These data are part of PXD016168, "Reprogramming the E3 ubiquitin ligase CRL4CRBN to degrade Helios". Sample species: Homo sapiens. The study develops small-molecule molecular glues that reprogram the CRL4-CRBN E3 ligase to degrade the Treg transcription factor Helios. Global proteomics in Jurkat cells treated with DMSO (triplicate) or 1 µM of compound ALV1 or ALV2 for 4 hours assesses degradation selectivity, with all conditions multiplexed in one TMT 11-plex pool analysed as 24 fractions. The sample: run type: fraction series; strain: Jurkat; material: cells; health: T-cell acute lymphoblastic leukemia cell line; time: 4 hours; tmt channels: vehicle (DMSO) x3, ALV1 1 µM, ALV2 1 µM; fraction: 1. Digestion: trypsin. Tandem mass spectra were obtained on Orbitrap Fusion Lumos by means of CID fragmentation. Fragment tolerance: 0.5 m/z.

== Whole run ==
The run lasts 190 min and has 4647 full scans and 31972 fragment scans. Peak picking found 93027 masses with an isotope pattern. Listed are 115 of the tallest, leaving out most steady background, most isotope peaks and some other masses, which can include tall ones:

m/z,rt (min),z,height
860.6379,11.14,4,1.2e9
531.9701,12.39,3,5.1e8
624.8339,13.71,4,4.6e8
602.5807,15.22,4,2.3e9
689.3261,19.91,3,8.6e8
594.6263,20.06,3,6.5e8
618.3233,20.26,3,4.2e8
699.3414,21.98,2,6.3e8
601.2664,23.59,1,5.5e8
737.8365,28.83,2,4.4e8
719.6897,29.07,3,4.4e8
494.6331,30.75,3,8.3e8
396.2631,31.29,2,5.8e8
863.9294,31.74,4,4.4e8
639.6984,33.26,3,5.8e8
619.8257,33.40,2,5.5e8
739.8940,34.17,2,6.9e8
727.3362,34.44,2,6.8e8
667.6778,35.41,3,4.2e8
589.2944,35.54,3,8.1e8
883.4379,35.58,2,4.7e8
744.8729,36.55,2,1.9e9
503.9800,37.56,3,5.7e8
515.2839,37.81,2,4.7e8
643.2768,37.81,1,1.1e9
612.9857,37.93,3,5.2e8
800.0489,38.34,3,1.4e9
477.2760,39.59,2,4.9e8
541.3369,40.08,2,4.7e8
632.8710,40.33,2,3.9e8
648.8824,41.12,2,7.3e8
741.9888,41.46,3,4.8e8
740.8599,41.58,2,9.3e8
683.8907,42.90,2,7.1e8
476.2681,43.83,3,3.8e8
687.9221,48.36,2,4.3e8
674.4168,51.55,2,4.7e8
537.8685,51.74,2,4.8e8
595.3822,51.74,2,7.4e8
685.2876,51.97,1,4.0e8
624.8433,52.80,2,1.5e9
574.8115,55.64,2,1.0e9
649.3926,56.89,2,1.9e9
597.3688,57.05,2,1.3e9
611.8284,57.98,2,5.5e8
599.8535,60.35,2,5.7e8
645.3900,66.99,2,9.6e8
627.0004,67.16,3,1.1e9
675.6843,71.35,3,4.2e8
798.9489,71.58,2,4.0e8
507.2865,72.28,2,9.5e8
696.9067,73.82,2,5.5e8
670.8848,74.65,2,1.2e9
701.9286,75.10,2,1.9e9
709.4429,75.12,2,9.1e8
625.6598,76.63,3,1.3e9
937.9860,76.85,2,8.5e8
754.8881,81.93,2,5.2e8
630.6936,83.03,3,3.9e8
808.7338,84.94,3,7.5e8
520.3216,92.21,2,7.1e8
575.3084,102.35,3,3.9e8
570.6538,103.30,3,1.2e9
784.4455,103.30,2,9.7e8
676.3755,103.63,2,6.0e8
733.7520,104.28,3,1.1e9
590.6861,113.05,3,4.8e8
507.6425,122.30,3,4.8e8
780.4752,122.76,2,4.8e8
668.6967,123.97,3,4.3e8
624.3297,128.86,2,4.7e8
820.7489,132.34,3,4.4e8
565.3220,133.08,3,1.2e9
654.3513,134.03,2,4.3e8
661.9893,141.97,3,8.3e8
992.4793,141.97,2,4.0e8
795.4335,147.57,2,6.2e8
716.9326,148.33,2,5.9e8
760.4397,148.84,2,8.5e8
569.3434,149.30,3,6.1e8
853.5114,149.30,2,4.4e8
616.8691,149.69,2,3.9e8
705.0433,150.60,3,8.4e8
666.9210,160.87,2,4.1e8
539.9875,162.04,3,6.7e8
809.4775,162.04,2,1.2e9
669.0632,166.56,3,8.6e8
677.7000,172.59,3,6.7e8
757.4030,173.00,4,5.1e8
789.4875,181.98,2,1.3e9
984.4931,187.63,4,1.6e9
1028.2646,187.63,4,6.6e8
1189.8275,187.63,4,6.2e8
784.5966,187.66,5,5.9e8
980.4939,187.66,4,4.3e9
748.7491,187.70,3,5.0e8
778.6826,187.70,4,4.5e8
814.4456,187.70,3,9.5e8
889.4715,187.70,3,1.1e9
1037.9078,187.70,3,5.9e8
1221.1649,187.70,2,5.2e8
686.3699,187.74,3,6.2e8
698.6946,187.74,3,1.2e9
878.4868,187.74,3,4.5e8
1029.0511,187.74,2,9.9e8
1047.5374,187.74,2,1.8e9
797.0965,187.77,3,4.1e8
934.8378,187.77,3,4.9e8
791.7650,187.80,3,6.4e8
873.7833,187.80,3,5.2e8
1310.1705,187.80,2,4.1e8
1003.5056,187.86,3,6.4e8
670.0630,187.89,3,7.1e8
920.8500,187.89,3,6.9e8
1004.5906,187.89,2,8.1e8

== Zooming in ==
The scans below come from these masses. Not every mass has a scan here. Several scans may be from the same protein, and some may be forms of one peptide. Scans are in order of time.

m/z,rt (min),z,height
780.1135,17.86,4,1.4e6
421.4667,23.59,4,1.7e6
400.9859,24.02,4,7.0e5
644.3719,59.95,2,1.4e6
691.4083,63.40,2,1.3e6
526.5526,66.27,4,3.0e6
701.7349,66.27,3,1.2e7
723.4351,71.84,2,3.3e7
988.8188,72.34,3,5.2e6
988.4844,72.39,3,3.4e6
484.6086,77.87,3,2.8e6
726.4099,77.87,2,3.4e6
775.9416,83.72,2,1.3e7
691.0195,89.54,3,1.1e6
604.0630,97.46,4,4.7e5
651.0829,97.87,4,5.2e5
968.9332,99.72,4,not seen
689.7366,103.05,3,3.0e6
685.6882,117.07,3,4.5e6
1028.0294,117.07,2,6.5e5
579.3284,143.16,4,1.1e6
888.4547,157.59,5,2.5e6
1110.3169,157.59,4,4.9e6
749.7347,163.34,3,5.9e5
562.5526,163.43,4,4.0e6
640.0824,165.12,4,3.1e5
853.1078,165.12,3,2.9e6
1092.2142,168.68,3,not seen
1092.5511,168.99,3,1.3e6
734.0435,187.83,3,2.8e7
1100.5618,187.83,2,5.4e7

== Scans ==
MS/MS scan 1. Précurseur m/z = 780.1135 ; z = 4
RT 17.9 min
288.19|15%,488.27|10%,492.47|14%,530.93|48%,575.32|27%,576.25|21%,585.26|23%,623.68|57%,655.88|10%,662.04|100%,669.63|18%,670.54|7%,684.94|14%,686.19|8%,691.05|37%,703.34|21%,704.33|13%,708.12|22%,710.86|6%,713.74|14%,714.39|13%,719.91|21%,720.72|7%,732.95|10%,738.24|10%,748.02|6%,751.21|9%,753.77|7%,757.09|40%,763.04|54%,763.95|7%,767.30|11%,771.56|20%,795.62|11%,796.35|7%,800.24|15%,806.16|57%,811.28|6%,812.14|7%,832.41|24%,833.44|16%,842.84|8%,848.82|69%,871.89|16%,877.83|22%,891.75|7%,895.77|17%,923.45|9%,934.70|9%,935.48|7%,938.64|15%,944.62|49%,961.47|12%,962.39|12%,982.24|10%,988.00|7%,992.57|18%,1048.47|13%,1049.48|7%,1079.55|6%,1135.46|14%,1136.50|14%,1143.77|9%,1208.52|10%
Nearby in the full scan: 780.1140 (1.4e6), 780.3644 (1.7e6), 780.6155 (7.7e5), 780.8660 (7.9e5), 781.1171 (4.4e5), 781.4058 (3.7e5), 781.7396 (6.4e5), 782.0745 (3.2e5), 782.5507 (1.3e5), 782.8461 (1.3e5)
Candidates:
1. [+229.1629]-EYGSQEGK[+229.1629]HDYDDSSEEQSAEIR [99%]
Protein: a variant or close relative of RNA-binding protein 10 (RBM10, P98175)
Fragment matches: [(288.19, "y2"), (488.27, "y4"), (575.32, "y5"), (585.26, "b11^3"), (623.68, "b12^3"), (662.04, "b13^3"), (669.63, "b8^2"), (691.05, "b14^3"), (703.34, "y6"), (719.91, "b15^3"), (763.04, "b16^3"), (795.62, "b10^2"), (806.16, "b17^3"), (832.41, "y7"), (833.44, "y7 isotope"), (848.82, "b18^3"), (923.45, "b6"), (934.70, "b12^2"), (961.47, "y8"), (962.39, "b7-H2O"), (1048.47, "y9"), (1049.48, "y9 isotope"), (1135.46, "y10"), (1143.77, "b16^2"), (1208.52, "b17^2")]

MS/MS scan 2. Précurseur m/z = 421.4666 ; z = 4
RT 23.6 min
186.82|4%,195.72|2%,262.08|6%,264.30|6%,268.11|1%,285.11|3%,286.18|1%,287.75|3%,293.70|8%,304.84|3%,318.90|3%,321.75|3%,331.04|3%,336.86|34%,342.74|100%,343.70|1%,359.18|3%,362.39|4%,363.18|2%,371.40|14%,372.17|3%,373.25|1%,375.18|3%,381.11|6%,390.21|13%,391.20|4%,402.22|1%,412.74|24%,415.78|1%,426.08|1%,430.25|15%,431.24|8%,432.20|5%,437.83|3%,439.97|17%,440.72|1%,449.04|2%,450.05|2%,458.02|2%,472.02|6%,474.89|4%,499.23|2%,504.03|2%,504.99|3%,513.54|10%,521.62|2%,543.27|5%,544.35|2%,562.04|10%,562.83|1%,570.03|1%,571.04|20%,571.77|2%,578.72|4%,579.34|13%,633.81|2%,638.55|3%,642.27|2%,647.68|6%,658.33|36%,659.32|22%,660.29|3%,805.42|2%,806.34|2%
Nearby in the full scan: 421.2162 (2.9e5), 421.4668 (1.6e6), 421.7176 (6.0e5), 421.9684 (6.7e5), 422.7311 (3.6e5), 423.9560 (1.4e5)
Candidates:
1. [+229.1629]-EALDFHVDHQSR [99%]
Protein: Nucleoside diphosphate kinase homolog 7 (NME7, Q9Y5B8)
Fragment matches: [(262.08, "y2"), (342.74, "y8^3"), (359.18, "b1"), (371.40, "y6^2"), (390.21, "y3"), (391.20, "y3 isotope"), (430.25, "b2"), (439.97, "y7^2"), (513.54, "y8^2"), (543.27, "b3"), (544.35, "b3 isotope"), (571.04, "y9^2"), (578.72, "b8^2"), (642.27, "y5"), (658.33, "b4"), (805.42, "b5")]

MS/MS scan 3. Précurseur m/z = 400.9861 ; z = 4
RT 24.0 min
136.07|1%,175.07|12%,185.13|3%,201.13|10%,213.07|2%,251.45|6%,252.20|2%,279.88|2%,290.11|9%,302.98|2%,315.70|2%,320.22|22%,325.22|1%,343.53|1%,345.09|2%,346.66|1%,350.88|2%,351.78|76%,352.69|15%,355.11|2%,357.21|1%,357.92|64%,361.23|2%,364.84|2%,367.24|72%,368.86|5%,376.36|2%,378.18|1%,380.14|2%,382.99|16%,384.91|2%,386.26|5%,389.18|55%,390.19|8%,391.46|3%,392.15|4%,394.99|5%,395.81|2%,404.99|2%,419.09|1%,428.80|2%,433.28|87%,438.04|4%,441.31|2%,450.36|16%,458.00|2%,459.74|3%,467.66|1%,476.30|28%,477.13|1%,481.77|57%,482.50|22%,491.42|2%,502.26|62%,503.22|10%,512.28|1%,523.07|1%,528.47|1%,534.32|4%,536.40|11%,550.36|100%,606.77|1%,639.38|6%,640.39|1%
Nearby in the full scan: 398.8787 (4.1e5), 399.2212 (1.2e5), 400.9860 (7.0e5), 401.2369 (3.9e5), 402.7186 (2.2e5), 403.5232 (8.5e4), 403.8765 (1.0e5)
Candidates:
1. [+229.1629]-K[+229.1629]DYPHLVDR [99%]
Protein: Dedicator of cytokinesis protein 2 (DOCK2, Q92608)
Fragment matches: [(175.07, "y1"), (290.11, "y2"), (320.22, "y5^2"), (351.78, "b2^2"), (367.24, "b5^3"), (368.86, "y6^2"), (389.18, "y3"), (390.19, "y3 isotope"), (433.28, "b3^2"), (450.36, "y7^2"), (476.30, "b8^3"), (481.77, "b4^2"), (502.26, "y4"), (503.22, "y4 isotope"), (550.36, "b5^2"), (639.38, "y5"), (640.39, "y5 isotope")]

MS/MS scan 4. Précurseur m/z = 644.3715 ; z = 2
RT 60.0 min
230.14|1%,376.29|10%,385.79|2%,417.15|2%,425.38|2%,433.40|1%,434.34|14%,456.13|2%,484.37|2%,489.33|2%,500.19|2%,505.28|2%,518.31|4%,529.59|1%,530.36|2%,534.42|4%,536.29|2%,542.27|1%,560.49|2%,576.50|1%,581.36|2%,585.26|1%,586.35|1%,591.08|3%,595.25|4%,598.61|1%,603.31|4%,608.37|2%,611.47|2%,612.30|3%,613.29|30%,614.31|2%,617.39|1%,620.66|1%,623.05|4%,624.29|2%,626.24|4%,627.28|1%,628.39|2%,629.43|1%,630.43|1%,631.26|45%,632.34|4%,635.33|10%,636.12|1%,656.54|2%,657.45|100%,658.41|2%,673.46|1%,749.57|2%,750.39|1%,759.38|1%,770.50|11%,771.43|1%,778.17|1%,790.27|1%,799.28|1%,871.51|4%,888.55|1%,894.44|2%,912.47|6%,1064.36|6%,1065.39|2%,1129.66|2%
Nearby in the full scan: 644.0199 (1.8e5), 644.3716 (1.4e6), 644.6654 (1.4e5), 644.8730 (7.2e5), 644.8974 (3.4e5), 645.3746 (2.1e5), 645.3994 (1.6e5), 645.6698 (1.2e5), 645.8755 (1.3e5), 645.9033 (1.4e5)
Candidates:
1. TDAETLPALK[+229.1629] [99%]
Protein: Bifunctional 3'-phosphoadenosine 5'-phosphosulfate synthase 1 (PAPSS1, O43252)
Fragment matches: [(376.29, "y1"), (385.79, "y5^2"), (417.15, "b4"), (489.33, "y2"), (500.19, "b5-H2O"), (518.31, "b5"), (560.49, "y3"), (603.31, "a6"), (613.29, "b6-H2O"), (614.31, "b6-H2O isotope"), (631.26, "b6"), (632.34, "b6 isotope"), (635.33, "prec-H2O^2"), (657.45, "y4"), (658.41, "y4 isotope"), (770.50, "y5"), (771.43, "y5 isotope"), (871.51, "y6"), (894.44, "b9-H2O"), (912.47, "b9")]

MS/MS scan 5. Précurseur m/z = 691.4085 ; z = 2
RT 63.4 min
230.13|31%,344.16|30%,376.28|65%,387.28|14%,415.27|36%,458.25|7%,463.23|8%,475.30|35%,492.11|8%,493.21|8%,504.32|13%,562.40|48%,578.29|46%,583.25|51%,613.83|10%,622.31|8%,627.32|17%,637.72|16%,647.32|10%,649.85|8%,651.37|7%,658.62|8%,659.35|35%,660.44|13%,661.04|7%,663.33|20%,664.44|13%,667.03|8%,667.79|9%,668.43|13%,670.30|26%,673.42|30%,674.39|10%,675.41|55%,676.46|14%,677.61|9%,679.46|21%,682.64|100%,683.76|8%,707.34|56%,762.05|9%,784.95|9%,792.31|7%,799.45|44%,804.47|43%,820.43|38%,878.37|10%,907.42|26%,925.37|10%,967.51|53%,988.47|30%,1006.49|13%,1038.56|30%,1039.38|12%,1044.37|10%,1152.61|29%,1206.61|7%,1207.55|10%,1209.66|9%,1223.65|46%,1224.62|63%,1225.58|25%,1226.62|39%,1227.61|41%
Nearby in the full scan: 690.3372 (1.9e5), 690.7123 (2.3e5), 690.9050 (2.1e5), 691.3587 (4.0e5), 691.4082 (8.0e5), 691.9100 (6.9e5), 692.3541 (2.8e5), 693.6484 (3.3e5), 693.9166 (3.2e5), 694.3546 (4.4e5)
Candidates:
1. [+229.1629]-NAYELSVK[+229.1629] [99%]
Protein: SURP and G-patch domain-containing protein 2 (SUGP2, Q8IX01)
Fragment matches: [(344.16, "b1"), (376.28, "y1"), (387.28, "a2"), (415.27, "b2"), (458.25, "y2-NH3"), (475.30, "y2"), (562.40, "y3"), (578.29, "b3"), (675.41, "y4"), (676.46, "y4 isotope"), (682.64, "prec-H2O^2"), (707.34, "b4"), (804.47, "y5"), (820.43, "b5"), (907.42, "b6"), (967.51, "y6"), (988.47, "b7-H2O"), (1006.49, "b7"), (1038.56, "y7"), (1039.38, "y7 isotope")]

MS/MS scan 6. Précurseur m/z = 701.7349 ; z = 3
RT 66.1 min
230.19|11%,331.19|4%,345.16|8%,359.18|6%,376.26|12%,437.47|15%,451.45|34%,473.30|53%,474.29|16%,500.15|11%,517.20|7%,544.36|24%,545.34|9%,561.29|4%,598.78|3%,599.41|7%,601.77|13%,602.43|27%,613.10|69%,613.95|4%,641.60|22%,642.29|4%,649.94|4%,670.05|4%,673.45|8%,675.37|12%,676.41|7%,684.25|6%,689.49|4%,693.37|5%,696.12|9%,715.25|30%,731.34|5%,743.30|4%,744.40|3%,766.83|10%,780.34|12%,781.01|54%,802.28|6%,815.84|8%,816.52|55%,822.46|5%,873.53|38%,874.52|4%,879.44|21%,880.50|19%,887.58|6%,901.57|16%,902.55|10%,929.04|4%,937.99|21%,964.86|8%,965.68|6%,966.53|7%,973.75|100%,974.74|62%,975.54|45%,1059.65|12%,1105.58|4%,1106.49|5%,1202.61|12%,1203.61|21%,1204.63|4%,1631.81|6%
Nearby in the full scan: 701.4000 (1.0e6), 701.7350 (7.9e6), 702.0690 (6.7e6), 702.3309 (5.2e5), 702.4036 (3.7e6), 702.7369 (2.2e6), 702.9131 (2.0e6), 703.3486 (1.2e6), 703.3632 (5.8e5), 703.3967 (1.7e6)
Candidates:
1. [+229.1629]-EGQK[+229.1629]PPEGFMAPK[+229.1629] [99%]
Protein: Bifunctional 3'-phosphoadenosine 5'-phosphosulfate synthase 1 (PAPSS1, O43252)
Fragment matches: [(331.19, "a1"), (376.26, "y1"), (451.45, "b4^2"), (473.30, "y2"), (474.29, "y2 isotope"), (500.15, "b5^2"), (544.36, "y3"), (545.34, "y3 isotope"), (601.77, "y9^2"), (613.10, "b7^2"), (641.60, "b8^2"), (675.37, "y4"), (715.25, "b9^2"), (780.34, "y10^2 or b10^2"), (815.84, "b11^2"), (822.46, "y5"), (879.44, "y6"), (901.57, "b4"), (902.55, "b4 isotope"), (1105.58, "y8"), (1202.61, "y9")]

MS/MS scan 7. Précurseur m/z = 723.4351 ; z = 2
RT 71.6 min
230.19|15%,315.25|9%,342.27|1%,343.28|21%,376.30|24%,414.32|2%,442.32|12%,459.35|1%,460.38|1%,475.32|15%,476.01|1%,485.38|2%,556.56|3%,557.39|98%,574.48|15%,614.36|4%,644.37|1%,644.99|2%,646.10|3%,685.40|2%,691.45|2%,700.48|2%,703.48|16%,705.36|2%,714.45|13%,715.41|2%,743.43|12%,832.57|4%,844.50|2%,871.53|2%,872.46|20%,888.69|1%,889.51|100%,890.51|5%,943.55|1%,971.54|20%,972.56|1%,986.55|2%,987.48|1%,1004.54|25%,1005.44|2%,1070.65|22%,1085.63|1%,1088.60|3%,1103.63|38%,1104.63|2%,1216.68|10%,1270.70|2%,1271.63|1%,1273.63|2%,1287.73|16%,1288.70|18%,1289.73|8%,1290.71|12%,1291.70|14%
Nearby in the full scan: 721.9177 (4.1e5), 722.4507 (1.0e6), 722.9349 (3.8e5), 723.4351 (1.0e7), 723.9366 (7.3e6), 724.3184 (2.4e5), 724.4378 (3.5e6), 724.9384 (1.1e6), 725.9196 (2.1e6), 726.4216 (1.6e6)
Candidates:
1. [+229.1629]-IVDGEEVVK[+229.1629] [99%]
Protein: Dedicator of cytokinesis protein 2 (DOCK2, Q92608)
Fragment matches: [(315.25, "a1"), (343.28, "b1"), (376.30, "y1"), (414.32, "a2"), (442.32, "b2"), (475.32, "y2"), (556.56, "y3-H2O"), (557.39, "b3"), (574.48, "y3"), (614.36, "b4"), (703.48, "y4"), (714.45, "prec-H2O^2"), (743.43, "b5"), (832.57, "y5"), (871.53, "y6-H2O"), (872.46, "b6"), (889.51, "y6"), (890.51, "y6 isotope"), (971.54, "b7"), (972.56, "b7 isotope"), (986.55, "y7-H2O"), (1004.54, "y7"), (1005.44, "y7 isotope"), (1070.65, "b8"), (1085.63, "y8-H2O"), (1103.63, "y8"), (1104.63, "y8 isotope")]

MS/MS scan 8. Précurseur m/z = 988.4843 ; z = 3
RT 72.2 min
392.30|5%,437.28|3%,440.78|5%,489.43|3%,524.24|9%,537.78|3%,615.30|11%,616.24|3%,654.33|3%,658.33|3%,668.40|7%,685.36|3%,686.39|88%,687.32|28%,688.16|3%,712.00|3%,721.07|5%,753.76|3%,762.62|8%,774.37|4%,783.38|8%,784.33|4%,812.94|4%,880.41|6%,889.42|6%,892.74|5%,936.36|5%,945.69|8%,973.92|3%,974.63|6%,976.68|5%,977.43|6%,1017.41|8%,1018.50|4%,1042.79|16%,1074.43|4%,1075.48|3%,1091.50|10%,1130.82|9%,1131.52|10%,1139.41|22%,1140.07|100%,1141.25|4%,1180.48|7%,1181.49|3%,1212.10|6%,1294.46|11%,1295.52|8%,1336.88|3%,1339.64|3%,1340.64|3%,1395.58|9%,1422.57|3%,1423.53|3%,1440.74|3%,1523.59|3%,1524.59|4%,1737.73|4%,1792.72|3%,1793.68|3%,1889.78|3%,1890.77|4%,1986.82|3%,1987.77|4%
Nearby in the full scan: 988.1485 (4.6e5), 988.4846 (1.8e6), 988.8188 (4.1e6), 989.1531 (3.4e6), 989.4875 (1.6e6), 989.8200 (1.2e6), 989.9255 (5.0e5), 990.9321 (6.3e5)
Candidates:
1. [+229.1629]-QQEAPPPPPPATTQNYQDSYSYVR [99%]
Protein: Zinc finger RNA-binding protein (ZFR, Q96KR1)
Fragment matches: [(437.28, "y3"), (524.24, "y4"), (615.30, "b3"), (616.24, "b3 isotope"), (658.33, "a4"), (668.40, "b4-H2O"), (686.39, "b4"), (687.32, "y5"), (688.16, "y5 isotope"), (721.07, "b12^2"), (774.37, "y6"), (783.38, "b5"), (784.33, "b5 isotope"), (812.94, "y13^2"), (880.41, "b6"), (889.42, "y7"), (936.36, "y16-H2O^2"), (945.69, "y16^2"), (973.92, "b16^2"), (977.43, "b7"), (1017.41, "y8"), (1018.50, "y8 isotope"), (1042.79, "y18^2"), (1074.43, "b8"), (1075.48, "b8 isotope"), (1091.50, "y19^2"), (1131.52, "y20-NH3^2"), (1139.41, "y20^2 or b19^2"), (1180.48, "y9"), (1181.49, "y9 isotope"), (1294.46, "y10"), (1295.52, "y10 isotope"), (1339.64, "b11"), (1340.64, "b11 isotope"), (1395.58, "b23^2"), (1422.57, "y11"), (1423.53, "y11 isotope"), (1440.74, "b12"), (1523.59, "y12"), (1792.72, "y15"), (1793.68, "y15 isotope"), (1889.78, "y16"), (1890.77, "y16 isotope"), (1986.82, "y17"), (1987.77, "y17 isotope")]

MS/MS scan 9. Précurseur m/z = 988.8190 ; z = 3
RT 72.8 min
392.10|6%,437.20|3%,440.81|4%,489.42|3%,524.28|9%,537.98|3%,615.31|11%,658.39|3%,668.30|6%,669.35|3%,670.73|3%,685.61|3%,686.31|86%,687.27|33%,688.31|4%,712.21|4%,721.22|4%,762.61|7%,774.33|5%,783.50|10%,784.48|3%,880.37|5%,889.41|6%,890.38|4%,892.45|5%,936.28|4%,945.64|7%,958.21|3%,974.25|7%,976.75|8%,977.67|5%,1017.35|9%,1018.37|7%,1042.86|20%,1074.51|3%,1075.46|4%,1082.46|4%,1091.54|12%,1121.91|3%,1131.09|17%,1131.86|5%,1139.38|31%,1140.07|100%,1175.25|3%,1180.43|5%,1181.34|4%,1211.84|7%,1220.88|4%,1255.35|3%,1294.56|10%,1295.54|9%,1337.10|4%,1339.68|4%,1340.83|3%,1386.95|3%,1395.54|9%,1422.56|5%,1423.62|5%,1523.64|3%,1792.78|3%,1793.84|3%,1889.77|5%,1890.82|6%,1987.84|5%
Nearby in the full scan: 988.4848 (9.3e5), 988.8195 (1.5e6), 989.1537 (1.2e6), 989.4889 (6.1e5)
Candidates:
1. [+229.1629]-QQEAPPPPPPATTQNYQDSYSYVR via the M+1 peak [90%]
2. [+229.1629]-QQEAPPPPPPATTQNYQ[+0.9840]DSYSYVR [5%]
Either deamidation, or the instrument picked a heavier isotope.
Protein: Zinc finger RNA-binding protein (ZFR, Q96KR1)
Fragment matches (top candidate): [(437.20, "y3"), (524.28, "y4"), (615.31, "b3"), (658.39, "a4"), (668.30, "b4-H2O"), (686.31, "b4"), (774.33, "y6"), (783.50, "b5"), (784.48, "b5 isotope"), (880.37, "b6"), (889.41, "y7"), (890.38, "y7 isotope"), (892.45, "b15^2"), (945.64, "y16^2"), (1017.35, "y8"), (1042.86, "y18^2"), (1074.51, "b8"), (1139.38, "b19^2 or y20^2"), (1175.25, "y21^2"), (1180.43, "y9"), (1181.34, "y9 isotope"), (1294.56, "y10"), (1295.54, "y10 isotope"), (1339.68, "b11"), (1340.83, "b11 isotope"), (1395.54, "b23^2"), (1422.56, "y11"), (1423.62, "y11 isotope"), (1523.64, "y12"), (1792.78, "y15"), (1793.84, "y15 isotope"), (1889.77, "y16"), (1890.82, "y16 isotope")]

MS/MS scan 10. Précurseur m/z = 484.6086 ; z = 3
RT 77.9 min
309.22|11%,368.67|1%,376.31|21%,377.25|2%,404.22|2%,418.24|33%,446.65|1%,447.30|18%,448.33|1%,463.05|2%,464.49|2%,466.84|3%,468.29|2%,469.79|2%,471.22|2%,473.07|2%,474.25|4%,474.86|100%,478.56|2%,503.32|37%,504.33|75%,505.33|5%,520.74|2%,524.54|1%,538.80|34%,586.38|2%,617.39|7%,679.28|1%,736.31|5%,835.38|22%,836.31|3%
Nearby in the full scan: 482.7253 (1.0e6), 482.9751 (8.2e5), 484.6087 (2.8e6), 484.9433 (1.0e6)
Candidates:
1. [+229.1629]-SC[+57.0215]MAGVLGAK[+229.1629] [99%]
Protein: Fibulin-2 (FBLN2, P98095)
Fragment matches: [(309.22, "y4^2"), (376.31, "y1"), (377.25, "y1 isotope"), (418.24, "b6^2"), (447.30, "y2"), (448.33, "y2 isotope"), (474.86, "b7^2"), (503.32, "b8^2"), (504.33, "y3"), (505.33, "y3 isotope"), (538.80, "b9^2"), (617.39, "y4"), (736.31, "b5"), (835.38, "b6"), (836.31, "b6 isotope")]

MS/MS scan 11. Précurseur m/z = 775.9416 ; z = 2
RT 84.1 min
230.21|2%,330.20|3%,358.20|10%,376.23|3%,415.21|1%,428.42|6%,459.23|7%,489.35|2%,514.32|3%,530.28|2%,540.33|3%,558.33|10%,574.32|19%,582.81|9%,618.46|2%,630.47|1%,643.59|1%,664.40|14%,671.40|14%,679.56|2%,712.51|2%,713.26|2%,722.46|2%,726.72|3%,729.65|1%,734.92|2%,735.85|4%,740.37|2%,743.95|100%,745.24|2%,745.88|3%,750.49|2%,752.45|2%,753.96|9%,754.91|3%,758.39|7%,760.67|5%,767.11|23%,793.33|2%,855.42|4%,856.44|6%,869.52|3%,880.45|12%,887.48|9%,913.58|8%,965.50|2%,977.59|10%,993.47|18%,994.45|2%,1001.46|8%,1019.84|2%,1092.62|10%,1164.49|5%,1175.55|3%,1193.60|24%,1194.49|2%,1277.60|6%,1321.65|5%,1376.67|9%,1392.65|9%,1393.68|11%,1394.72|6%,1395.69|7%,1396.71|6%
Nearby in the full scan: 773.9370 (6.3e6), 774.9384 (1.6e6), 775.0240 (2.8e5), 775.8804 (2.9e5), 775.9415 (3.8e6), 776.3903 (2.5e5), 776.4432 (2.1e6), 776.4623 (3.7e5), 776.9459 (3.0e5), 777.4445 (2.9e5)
Candidates:
1. [+229.1629]-QTVISENYLVR [99%]
Protein: Dedicator of cytokinesis protein 2 (DOCK2, Q92608)
Fragment matches: [(330.20, "a1"), (358.20, "b1"), (459.23, "b2"), (530.28, "a3"), (540.33, "b3-H2O"), (558.33, "b3"), (664.40, "y5"), (671.40, "b4"), (740.37, "b5-H2O"), (758.39, "b5"), (767.11, "prec-H2O^2"), (793.33, "y6"), (869.52, "b6-H2O"), (880.45, "y7"), (887.48, "b6"), (993.47, "y8"), (994.45, "y8 isotope"), (1001.46, "b7"), (1092.62, "y9"), (1164.49, "b8"), (1175.55, "y10-H2O"), (1193.60, "y10"), (1194.49, "y10 isotope"), (1277.60, "b9"), (1376.67, "b10")]

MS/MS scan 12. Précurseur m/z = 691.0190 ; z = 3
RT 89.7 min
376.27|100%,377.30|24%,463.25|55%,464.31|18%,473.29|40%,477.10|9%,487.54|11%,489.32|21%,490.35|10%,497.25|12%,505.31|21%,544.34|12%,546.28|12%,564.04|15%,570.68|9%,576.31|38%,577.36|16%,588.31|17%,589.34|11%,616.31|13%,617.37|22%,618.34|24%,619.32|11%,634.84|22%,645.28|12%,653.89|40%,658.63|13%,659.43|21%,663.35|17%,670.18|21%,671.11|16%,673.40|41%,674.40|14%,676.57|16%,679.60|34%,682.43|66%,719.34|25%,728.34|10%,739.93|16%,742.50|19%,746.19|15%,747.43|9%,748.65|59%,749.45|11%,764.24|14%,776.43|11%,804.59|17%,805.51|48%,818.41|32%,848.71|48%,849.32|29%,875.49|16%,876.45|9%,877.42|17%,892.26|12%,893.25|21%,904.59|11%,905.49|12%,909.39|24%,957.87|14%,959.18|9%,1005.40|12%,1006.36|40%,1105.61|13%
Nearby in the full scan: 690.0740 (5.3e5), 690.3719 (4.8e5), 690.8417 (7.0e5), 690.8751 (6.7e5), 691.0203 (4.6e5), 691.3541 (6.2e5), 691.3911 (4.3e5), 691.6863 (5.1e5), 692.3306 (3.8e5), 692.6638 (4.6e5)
Candidates:
1. [+229.1629]-QQELM[+15.9949]DENFDLSK[+229.1629] [99%]
Protein: Calcium-binding and coiled-coil domain-containing protein 2 (CALCOCO2, Q13137)
Fragment matches: [(376.27, "y1"), (377.30, "y1 isotope"), (463.25, "y2"), (464.31, "y2 isotope"), (477.10, "y6^2"), (576.31, "y3"), (577.36, "y3 isotope"), (617.37, "b8^2"), (728.34, "b4"), (748.65, "b10^2"), (848.71, "b12^2"), (875.49, "b5"), (876.45, "b5 isotope")]

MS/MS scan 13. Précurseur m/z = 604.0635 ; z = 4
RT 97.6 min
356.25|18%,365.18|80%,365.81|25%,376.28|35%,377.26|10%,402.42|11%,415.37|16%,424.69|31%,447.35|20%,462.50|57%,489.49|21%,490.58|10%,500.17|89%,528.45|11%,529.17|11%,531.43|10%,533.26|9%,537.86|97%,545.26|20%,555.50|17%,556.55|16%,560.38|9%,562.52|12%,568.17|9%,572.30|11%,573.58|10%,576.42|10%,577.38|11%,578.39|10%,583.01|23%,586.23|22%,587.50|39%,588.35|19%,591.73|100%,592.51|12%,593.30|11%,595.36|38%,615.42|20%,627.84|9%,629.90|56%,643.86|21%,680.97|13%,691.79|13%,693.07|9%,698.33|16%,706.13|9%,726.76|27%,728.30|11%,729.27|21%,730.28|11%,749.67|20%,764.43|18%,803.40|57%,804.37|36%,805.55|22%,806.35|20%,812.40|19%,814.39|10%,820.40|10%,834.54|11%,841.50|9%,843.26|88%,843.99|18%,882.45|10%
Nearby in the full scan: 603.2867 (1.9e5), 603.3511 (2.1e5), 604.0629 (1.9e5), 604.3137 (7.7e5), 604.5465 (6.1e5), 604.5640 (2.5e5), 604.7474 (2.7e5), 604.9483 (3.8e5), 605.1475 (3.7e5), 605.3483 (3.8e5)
Candidates:
1. [+229.1629]-C[+57.0215]HSDPPNPHLIIPTPEGFR [85%]
2. none of these [15%]
Protein: a variant or close relative of Mitogen-activated protein kinase kinase kinase 4 (MAP3K4, Q9Y6R4)
Fragment matches: [(365.18, "b4^2"), (424.69, "b9^3"), (462.50, "b6^2 or b10^3"), (500.17, "b11^3"), (537.86, "b12^3"), (629.90, "y17^3"), (693.07, "b10^2"), (729.27, "b4"), (730.28, "b4 isotope"), (749.67, "b11^2"), (803.40, "y7"), (804.37, "y7 isotope"), (843.26, "y15^2")]

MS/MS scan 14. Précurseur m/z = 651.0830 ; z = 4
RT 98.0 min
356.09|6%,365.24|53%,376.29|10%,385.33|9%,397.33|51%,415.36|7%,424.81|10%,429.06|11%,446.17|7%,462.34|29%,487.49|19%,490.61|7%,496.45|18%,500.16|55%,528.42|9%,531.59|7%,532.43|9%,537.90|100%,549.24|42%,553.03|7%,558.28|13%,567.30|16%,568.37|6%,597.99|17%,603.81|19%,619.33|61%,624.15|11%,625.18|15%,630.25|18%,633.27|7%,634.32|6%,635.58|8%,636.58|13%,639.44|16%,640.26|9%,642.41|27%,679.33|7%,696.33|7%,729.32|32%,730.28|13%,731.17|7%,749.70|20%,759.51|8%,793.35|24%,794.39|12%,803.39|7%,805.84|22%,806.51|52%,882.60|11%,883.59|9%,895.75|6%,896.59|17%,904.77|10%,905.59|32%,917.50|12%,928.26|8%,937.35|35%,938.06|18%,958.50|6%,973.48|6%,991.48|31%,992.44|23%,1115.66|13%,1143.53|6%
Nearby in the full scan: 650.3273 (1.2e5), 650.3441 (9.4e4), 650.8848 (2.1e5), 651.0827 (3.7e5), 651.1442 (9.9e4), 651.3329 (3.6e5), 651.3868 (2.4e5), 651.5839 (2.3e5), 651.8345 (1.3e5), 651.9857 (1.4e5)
Candidates:
1. [+229.1629]-C[+57.0215]HSDPPNPHLIIPTPEGFSTR [90%]
Protein: Mitogen-activated protein kinase kinase kinase 4 (MAP3K4, Q9Y6R4)
Fragment matches: [(365.24, "b4^2"), (397.33, "y7^2"), (462.34, "b6^2 or b10^3"), (496.45, "y9^2"), (500.16, "b11^3"), (537.90, "b12^3"), (553.03, "y10^2"), (567.30, "y5"), (568.37, "y5 isotope"), (603.81, "b14^3"), (625.18, "y17^3"), (636.58, "b9^2"), (696.33, "y6"), (729.32, "b4"), (730.28, "b4 isotope"), (749.70, "b11^2"), (793.35, "y7"), (794.39, "y7 isotope"), (805.84, "b12^2"), (937.35, "y17^2"), (973.48, "y9-H2O"), (991.48, "y9"), (992.44, "y9 isotope")]

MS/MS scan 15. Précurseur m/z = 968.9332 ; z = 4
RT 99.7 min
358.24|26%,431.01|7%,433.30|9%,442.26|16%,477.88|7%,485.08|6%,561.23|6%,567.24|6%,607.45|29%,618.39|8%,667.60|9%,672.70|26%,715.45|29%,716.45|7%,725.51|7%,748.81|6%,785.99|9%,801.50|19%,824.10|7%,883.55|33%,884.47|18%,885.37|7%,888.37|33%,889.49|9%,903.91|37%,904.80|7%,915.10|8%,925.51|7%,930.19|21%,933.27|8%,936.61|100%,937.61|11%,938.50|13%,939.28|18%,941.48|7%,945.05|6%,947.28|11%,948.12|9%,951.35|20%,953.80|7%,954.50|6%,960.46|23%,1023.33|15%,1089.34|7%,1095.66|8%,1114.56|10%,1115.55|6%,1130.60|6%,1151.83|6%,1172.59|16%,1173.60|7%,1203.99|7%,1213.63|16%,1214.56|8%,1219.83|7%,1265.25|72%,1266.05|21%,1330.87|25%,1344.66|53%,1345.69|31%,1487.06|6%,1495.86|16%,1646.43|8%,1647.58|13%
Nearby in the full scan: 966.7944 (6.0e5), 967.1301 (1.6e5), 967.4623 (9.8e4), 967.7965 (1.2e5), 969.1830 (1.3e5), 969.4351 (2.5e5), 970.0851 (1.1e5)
Candidates:
1. [+229.1629]-EAELESPEVMPEEEDEDDEDGGEEAPAPGGAGK[+229.1629] [90%]
Protein: SURP and G-patch domain-containing protein 2 (SUGP2, Q8IX01)
Fragment matches: [(358.24, "y1-H2O or y6^2"), (433.30, "y2"), (442.26, "y8^2"), (477.88, "y9^2"), (618.39, "y5"), (715.45, "y6"), (716.45, "y6 isotope"), (785.99, "y15^2 or b12^2"), (801.50, "b5"), (883.55, "y8"), (884.47, "y8 isotope"), (888.37, "b6"), (889.49, "b6 isotope"), (915.10, "b14^2"), (936.61, "y9-H2O"), (937.61, "y9-H2O isotope"), (954.50, "y9"), (1023.33, "y19^2"), (1114.56, "b8"), (1115.55, "b8 isotope"), (1213.63, "b9"), (1214.56, "b9 isotope"), (1265.25, "y23^2"), (1330.87, "y24^2 or b22^2"), (1344.66, "b10"), (1345.69, "b10 isotope"), (1495.86, "b25^2")]

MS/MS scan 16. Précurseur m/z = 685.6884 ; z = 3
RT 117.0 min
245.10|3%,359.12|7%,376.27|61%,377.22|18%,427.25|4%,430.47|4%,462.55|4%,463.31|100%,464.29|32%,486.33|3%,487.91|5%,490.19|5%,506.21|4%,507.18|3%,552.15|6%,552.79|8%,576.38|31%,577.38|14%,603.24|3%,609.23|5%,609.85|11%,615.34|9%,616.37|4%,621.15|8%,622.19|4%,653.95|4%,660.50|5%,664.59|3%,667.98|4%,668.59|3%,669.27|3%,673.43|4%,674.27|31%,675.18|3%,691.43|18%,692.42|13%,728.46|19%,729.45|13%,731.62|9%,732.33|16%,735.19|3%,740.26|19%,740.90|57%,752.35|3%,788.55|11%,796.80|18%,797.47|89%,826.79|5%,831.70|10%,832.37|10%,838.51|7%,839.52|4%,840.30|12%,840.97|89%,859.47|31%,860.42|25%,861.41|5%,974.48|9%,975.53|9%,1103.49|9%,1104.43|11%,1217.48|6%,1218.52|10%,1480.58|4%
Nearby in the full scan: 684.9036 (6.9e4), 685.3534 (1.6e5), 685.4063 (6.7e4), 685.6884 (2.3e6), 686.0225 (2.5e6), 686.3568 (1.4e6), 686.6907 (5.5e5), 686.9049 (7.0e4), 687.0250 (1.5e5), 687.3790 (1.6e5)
Against scan 12, this peptide measures about 15.99 Da lighter. Shared peaks include that scan's b4, y1, y2 and y3. Moved by the same mass, divided by the ion's charge: that scan's b5 to 859.47, b8^2 to 609.23, b10^2 to 740.26, b12^2 to 840.30.
Candidates:
1. [+229.1629]-QQELMDENFDLSK[+229.1629] [99%]
Protein: Calcium-binding and coiled-coil domain-containing protein 2 (CALCOCO2, Q13137)
Fragment matches: [(376.27, "y1"), (377.22, "y1 isotope"), (463.31, "y2"), (464.29, "y2 isotope"), (486.33, "b2"), (487.91, "b6^2"), (576.38, "y3"), (577.38, "y3 isotope"), (609.23, "b8^2"), (615.34, "b3"), (616.37, "b3 isotope"), (664.59, "y9^2"), (673.43, "y4-H2O"), (691.43, "y4"), (728.46, "b4"), (731.62, "b10-H2O^2"), (740.26, "b10^2"), (796.80, "b11^2"), (838.51, "y5"), (839.52, "y5 isotope"), (840.30, "b12^2"), (859.47, "b5"), (974.48, "b6"), (1103.49, "b7"), (1217.48, "b8")]

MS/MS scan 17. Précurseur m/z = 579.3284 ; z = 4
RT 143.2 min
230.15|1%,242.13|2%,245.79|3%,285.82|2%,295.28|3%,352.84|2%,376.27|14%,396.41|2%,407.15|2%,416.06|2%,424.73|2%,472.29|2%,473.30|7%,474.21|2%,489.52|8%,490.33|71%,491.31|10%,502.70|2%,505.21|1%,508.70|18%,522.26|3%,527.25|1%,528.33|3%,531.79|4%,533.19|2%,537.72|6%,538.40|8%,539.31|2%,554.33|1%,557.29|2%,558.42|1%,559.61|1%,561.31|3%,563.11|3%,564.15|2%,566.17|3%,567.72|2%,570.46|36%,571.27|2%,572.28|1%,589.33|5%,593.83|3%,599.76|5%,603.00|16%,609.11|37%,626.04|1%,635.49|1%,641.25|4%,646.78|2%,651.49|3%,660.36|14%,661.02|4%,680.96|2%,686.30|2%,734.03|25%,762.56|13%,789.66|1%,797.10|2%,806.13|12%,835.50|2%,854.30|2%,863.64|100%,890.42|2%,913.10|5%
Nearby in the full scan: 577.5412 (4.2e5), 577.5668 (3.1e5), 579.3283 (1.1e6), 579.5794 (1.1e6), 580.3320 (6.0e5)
Candidates:
1. [+229.1629]-K[+229.1629]VEFLEDFGSDVNK[+229.1629] [99%]
Protein: Pre-mRNA-processing factor 39 (PRPF39, Q86UA1)
Fragment matches: [(245.79, "y2^2"), (295.28, "y3^2"), (352.84, "y4^2"), (376.27, "y1"), (396.41, "y5^2"), (472.29, "y2-H2O"), (490.33, "y2"), (491.31, "y2 isotope"), (538.40, "b5^2"), (589.33, "y3"), (603.00, "b6^2"), (660.36, "b7^2"), (734.03, "b8^2"), (762.56, "b9^2"), (806.13, "b10^2 or y12-H2O^2"), (863.64, "b11^2"), (913.10, "b12^2")]

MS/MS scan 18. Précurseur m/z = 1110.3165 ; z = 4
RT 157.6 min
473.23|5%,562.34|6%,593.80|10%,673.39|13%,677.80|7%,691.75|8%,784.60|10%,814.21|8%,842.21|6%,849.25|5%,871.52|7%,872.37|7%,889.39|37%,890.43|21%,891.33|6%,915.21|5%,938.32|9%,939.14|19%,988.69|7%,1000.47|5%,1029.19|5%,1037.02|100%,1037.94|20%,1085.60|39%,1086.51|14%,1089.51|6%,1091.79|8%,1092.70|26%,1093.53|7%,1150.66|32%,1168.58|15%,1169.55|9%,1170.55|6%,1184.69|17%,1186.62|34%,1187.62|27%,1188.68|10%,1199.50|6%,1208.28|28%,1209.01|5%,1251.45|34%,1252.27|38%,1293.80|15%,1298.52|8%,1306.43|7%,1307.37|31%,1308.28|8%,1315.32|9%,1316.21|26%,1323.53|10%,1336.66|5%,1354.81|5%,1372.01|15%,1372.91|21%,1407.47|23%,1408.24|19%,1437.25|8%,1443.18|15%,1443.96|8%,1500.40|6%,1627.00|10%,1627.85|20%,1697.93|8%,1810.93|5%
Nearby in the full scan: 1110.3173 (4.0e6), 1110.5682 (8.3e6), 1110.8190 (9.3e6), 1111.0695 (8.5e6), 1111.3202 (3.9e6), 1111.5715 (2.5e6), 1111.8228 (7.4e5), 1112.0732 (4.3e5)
Candidates:
1. [+229.1629]-QDTVSEPVTPASLAALQSDVQPVGHDYVEEVRNDEGK[+229.1629] [90%]
Protein: Zinc finger RNA-binding protein (ZFR, Q96KR1)
Fragment matches: [(473.23, "b2"), (562.34, "y3"), (593.80, "b9^2"), (673.39, "b4"), (889.39, "b6"), (890.43, "b6 isotope"), (1029.19, "y26^3"), (1085.60, "b8"), (1086.51, "b8 isotope"), (1168.58, "b9-H2O"), (1169.55, "b9-H2O isotope"), (1186.62, "b9"), (1187.62, "b9 isotope"), (1251.45, "y20^2"), (1315.32, "y21^2"), (1336.66, "b11-H2O"), (1354.81, "b11"), (1372.01, "y22^2"), (1407.47, "y23^2"), (1443.18, "y24^2"), (1627.00, "y28^2")]

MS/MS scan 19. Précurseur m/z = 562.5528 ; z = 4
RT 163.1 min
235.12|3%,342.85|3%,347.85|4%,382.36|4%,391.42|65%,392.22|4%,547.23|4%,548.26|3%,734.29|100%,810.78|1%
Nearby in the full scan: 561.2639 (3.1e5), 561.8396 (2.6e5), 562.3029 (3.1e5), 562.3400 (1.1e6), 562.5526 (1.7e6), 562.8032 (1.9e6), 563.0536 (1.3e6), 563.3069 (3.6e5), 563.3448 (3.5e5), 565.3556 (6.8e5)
Candidates:
1. [+229.1629]-GDIIEVLERPDPHWWR [90%]
Protein: GRB2-related adapter protein (GRAP, Q13588)
Fragment matches: [(342.85, "y4^2"), (391.42, "y5^2"), (547.23, "y3"), (734.29, "b11^2")]

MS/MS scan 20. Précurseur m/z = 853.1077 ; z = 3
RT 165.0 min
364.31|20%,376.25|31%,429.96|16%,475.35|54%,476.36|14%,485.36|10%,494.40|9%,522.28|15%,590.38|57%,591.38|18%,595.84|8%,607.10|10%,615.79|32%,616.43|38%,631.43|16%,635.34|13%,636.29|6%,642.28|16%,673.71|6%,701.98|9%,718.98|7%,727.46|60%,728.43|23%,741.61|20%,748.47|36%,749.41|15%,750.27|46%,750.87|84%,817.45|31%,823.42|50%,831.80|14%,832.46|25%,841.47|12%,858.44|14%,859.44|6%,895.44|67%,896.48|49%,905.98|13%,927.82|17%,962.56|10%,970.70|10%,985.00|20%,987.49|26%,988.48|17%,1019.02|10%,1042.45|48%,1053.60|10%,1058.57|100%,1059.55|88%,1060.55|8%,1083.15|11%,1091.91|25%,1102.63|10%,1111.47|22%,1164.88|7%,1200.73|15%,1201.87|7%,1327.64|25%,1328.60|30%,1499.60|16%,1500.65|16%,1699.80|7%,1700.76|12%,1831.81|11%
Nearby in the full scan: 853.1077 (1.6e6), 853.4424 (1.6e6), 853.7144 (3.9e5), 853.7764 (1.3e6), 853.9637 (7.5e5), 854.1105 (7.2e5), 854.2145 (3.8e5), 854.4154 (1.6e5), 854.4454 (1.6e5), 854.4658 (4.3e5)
Candidates:
1. [+229.1629]-YELLFYPGDGSVEMHDVK[+229.1629] [99%]
Protein: Nucleoside diphosphate kinase homolog 7 (NME7, Q9Y5B8)
Fragment matches: [(364.31, "y4^2"), (376.25, "y1"), (429.96, "y5^2"), (475.35, "y2"), (476.36, "y2 isotope"), (494.40, "y6^2 or a2"), (522.28, "b2"), (590.38, "y3"), (591.38, "y3 isotope"), (615.79, "y9^2"), (635.34, "b3"), (636.29, "b3 isotope"), (701.98, "y11^2"), (727.46, "y4"), (728.43, "y4 isotope"), (741.61, "y12-H2O^2"), (748.47, "b4"), (749.41, "b4 isotope"), (750.87, "y12^2"), (831.80, "y13^2"), (841.47, "y5-NH3 or b13-H2O^2"), (858.44, "y5"), (859.44, "y5 isotope"), (895.44, "b5"), (896.48, "b5 isotope"), (987.49, "y6"), (988.48, "y6 isotope"), (1019.02, "y16^2"), (1042.45, "b16^2"), (1058.57, "b6"), (1083.15, "y17^2"), (1091.91, "b17^2"), (1327.64, "b9"), (1328.60, "y10-NH3"), (1499.60, "y12"), (1500.65, "y12 isotope"), (1699.80, "b13")]

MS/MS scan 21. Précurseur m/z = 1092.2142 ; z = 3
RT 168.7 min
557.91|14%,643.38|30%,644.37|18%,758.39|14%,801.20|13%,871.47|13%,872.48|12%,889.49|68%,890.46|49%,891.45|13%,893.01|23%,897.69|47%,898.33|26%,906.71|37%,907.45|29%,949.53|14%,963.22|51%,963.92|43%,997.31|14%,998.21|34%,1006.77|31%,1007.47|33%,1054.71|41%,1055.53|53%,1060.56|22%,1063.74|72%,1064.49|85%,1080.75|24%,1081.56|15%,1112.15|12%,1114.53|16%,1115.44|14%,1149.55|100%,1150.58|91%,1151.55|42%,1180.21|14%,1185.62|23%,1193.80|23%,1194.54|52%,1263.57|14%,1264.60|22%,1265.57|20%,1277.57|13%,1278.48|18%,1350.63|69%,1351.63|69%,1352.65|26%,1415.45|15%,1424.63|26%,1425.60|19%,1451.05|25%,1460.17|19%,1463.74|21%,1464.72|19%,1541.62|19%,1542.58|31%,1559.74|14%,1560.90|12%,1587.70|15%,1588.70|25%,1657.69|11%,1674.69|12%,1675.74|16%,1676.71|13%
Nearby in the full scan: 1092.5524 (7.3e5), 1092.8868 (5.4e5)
Candidates:
1. [+229.1629]-QATEVLNEYFYSHLSNPYPSEEAK[+229.1629] [99%]
Protein: Pre-B-cell leukemia transcription factor 2 (PBX2, P40425)
Fragment matches: [(758.39, "b5"), (801.20, "y12^2"), (871.47, "b6"), (889.49, "y6"), (890.46, "y6 isotope"), (906.71, "b13^2"), (949.53, "y22^3"), (963.22, "b14^2"), (1006.77, "b15^2"), (1054.71, "b16-H2O^2"), (1063.74, "b16^2"), (1112.15, "b17^2"), (1114.53, "b8"), (1149.55, "y8"), (1150.58, "y8 isotope"), (1193.80, "b18^2 or y18-H2O^2"), (1263.57, "y9"), (1277.57, "b9"), (1350.63, "y10"), (1351.63, "y10 isotope"), (1424.63, "b10"), (1425.60, "b10 isotope"), (1463.74, "y11"), (1464.72, "y11 isotope"), (1559.74, "a11"), (1587.70, "b11"), (1674.69, "b12")]

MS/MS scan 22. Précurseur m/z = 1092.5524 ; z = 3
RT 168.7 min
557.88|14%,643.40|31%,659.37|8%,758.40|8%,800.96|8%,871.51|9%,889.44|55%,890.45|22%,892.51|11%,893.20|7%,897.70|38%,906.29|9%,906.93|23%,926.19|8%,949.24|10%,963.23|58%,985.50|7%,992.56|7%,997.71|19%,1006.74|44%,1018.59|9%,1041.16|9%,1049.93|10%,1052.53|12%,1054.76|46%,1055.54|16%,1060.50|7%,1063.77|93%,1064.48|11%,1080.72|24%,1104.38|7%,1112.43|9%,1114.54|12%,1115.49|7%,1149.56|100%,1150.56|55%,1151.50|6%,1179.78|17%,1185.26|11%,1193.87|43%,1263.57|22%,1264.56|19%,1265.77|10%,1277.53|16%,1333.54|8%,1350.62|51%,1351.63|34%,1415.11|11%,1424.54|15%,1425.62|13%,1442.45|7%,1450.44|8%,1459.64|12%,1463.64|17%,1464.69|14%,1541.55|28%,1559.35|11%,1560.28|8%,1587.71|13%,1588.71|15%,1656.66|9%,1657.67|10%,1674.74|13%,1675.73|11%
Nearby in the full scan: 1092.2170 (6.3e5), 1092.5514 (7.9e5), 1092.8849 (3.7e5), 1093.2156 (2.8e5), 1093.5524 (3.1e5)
Candidates:
1. [+229.1629]-QATEVLNEYFYSHLSNPYPSEEAK[+229.1629] via the M+1 peak [95%]
Protein: Pre-B-cell leukemia transcription factor 2 (PBX2, P40425)
Fragment matches: [(659.37, "b4"), (758.40, "b5"), (800.96, "y12^2"), (871.51, "b6"), (889.44, "y6"), (890.45, "y6 isotope"), (906.93, "b13^2"), (926.19, "y14^2"), (963.23, "b14^2"), (985.50, "b7"), (1006.74, "b15^2"), (1052.53, "y7"), (1063.77, "b16^2"), (1112.43, "b17^2"), (1114.54, "b8"), (1115.49, "b8 isotope"), (1149.56, "y8"), (1150.56, "y8 isotope"), (1193.87, "b18^2"), (1263.57, "y9"), (1264.56, "y9 isotope"), (1277.53, "b9"), (1333.54, "y10-NH3"), (1350.62, "y10"), (1351.63, "y10 isotope"), (1424.54, "b10"), (1425.62, "b10 isotope"), (1459.64, "y23^2"), (1463.64, "y11"), (1464.69, "y11 isotope"), (1587.71, "b11"), (1588.71, "b11 isotope"), (1674.74, "b12"), (1675.73, "b12 isotope")]

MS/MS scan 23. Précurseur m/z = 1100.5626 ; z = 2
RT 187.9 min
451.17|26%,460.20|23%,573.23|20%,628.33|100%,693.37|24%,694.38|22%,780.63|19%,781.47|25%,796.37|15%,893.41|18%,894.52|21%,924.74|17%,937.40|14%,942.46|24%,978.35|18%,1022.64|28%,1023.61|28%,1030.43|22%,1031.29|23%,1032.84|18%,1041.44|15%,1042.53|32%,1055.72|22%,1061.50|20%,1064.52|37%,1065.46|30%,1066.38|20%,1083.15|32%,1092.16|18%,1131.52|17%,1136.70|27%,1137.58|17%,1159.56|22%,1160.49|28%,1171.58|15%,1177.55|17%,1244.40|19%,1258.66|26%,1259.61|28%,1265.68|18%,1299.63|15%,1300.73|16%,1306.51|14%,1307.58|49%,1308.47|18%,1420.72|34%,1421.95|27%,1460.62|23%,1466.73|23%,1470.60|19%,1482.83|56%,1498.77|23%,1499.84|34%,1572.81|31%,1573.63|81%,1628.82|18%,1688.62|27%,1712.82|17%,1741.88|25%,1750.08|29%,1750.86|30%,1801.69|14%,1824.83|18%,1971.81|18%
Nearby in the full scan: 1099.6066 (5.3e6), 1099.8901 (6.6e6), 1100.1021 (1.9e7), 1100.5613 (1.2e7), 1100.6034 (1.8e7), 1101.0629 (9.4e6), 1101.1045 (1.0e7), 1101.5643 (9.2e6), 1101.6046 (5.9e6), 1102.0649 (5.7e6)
Candidates:
1. [+229.1629]-GLLDLC[+57.0215]EEVFGTADLYR [90%]
Protein: DnaJ homolog subfamily C member 9 (DNAJC9, Q8WXX5)
Fragment matches: [(451.17, "y3"), (628.33, "b4"), (942.46, "y8"), (1023.61, "y9-H2O"), (1030.43, "b7"), (1041.44, "y9"), (1159.56, "b8"), (1258.66, "b9"), (1299.63, "y11"), (1572.81, "y13"), (1750.08, "b14")]

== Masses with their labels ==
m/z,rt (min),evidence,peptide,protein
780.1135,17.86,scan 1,[+229.1629]-EYGSQEGK[+229.1629]HDYDDSSEEQSAEIR,a variant or close relative of RBM10
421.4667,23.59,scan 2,[+229.1629]-EALDFHVDHQSR,NME7
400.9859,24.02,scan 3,[+229.1629]-K[+229.1629]DYPHLVDR,DOCK2
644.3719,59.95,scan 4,TDAETLPALK[+229.1629],PAPSS1
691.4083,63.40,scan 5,[+229.1629]-NAYELSVK[+229.1629],SUGP2
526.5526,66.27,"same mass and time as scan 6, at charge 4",[+229.1629]-EGQK[+229.1629]PPEGFMAPK[+229.1629],PAPSS1
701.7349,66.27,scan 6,[+229.1629]-EGQK[+229.1629]PPEGFMAPK[+229.1629],PAPSS1
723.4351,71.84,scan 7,[+229.1629]-IVDGEEVVK[+229.1629],DOCK2
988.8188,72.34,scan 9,[+229.1629]-QQEAPPPPPPATTQNYQDSYSYVR via the M+1 peak,ZFR
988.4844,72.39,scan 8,[+229.1629]-QQEAPPPPPPATTQNYQDSYSYVR,ZFR
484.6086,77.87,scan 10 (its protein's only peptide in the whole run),[+229.1629]-SC[+57.0215]MAGVLGAK[+229.1629],FBLN2 (rests on one peptide)
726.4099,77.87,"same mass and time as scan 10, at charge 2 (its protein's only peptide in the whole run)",[+229.1629]-SC[+57.0215]MAGVLGAK[+229.1629],FBLN2 (rests on one peptide)
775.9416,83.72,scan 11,[+229.1629]-QTVISENYLVR,DOCK2
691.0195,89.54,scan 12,[+229.1629]-QQELM[+15.9949]DENFDLSK[+229.1629],CALCOCO2
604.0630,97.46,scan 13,[+229.1629]-C[+57.0215]HSDPPNPHLIIPTPEGFR,a variant or close relative of MAP3K4
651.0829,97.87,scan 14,[+229.1629]-C[+57.0215]HSDPPNPHLIIPTPEGFSTR,MAP3K4
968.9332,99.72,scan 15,[+229.1629]-EAELESPEVMPEEEDEDDEDGGEEAPAPGGAGK[+229.1629],SUGP2
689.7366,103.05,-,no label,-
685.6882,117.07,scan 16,[+229.1629]-QQELMDENFDLSK[+229.1629],CALCOCO2
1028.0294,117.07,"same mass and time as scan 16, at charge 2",[+229.1629]-QQELMDENFDLSK[+229.1629],CALCOCO2
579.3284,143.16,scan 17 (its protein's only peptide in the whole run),[+229.1629]-K[+229.1629]VEFLEDFGSDVNK[+229.1629],PRPF39 (rests on one peptide)
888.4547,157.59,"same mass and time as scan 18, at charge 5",[+229.1629]-QDTVSEPVTPASLAALQSDVQPVGHDYVEEVRNDEGK[+229.1629],ZFR
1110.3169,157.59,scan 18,[+229.1629]-QDTVSEPVTPASLAALQSDVQPVGHDYVEEVRNDEGK[+229.1629],ZFR
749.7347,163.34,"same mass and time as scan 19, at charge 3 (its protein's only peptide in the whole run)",[+229.1629]-GDIIEVLERPDPHWWR,GRAP (rests on one peptide)
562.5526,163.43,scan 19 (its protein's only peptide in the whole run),[+229.1629]-GDIIEVLERPDPHWWR,GRAP (rests on one peptide)
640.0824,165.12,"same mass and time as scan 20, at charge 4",[+229.1629]-YELLFYPGDGSVEMHDVK[+229.1629],NME7
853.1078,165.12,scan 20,[+229.1629]-YELLFYPGDGSVEMHDVK[+229.1629],NME7
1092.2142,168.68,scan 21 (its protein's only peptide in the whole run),[+229.1629]-QATEVLNEYFYSHLSNPYPSEEAK[+229.1629],PBX2 (rests on one peptide)
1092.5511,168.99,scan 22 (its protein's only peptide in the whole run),[+229.1629]-QATEVLNEYFYSHLSNPYPSEEAK[+229.1629] via the M+1 peak,PBX2 (rests on one peptide)
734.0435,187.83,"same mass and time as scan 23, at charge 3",[+229.1629]-GLLDLC[+57.0215]EEVFGTADLYR,DNAJC9
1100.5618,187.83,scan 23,[+229.1629]-GLLDLC[+57.0215]EEVFGTADLYR,DNAJC9

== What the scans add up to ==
- Scans 2 and 20: 2 peptides of Nucleoside diphosphate kinase homolog 7 (NME7, Q9Y5B8). These scans cover residues 24-41 and 132-143 of its 376 residues.
- Scans 3, 7 and 11: 3 peptides of Dedicator of cytokinesis protein 2 (DOCK2, Q92608). These scans cover residues 250-260, 395-403 and 639-647 of its 1830 residues.
- Scans 4 and 6: 2 peptides of Bifunctional 3'-phosphoadenosine 5'-phosphosulfate synthase 1 (PAPSS1, O43252). These scans cover residues 249-258 and 597-609 of its 624 residues.
- Scans 5 and 15: 2 peptides of SURP and G-patch domain-containing protein 2 (SUGP2, Q8IX01). These scans cover residues 448-455 and 882-914 of its 1082 residues.
- Scans 8, 9 and 18: 2 peptides of Zinc finger RNA-binding protein (ZFR, Q96KR1). These scans cover residues 124-147 and 542-578 of its 1074 residues.
- Scans 13 and 14: 2 peptides of Mitogen-activated protein kinase kinase kinase 4 (MAP3K4, Q9Y6R4) or of its close relatives.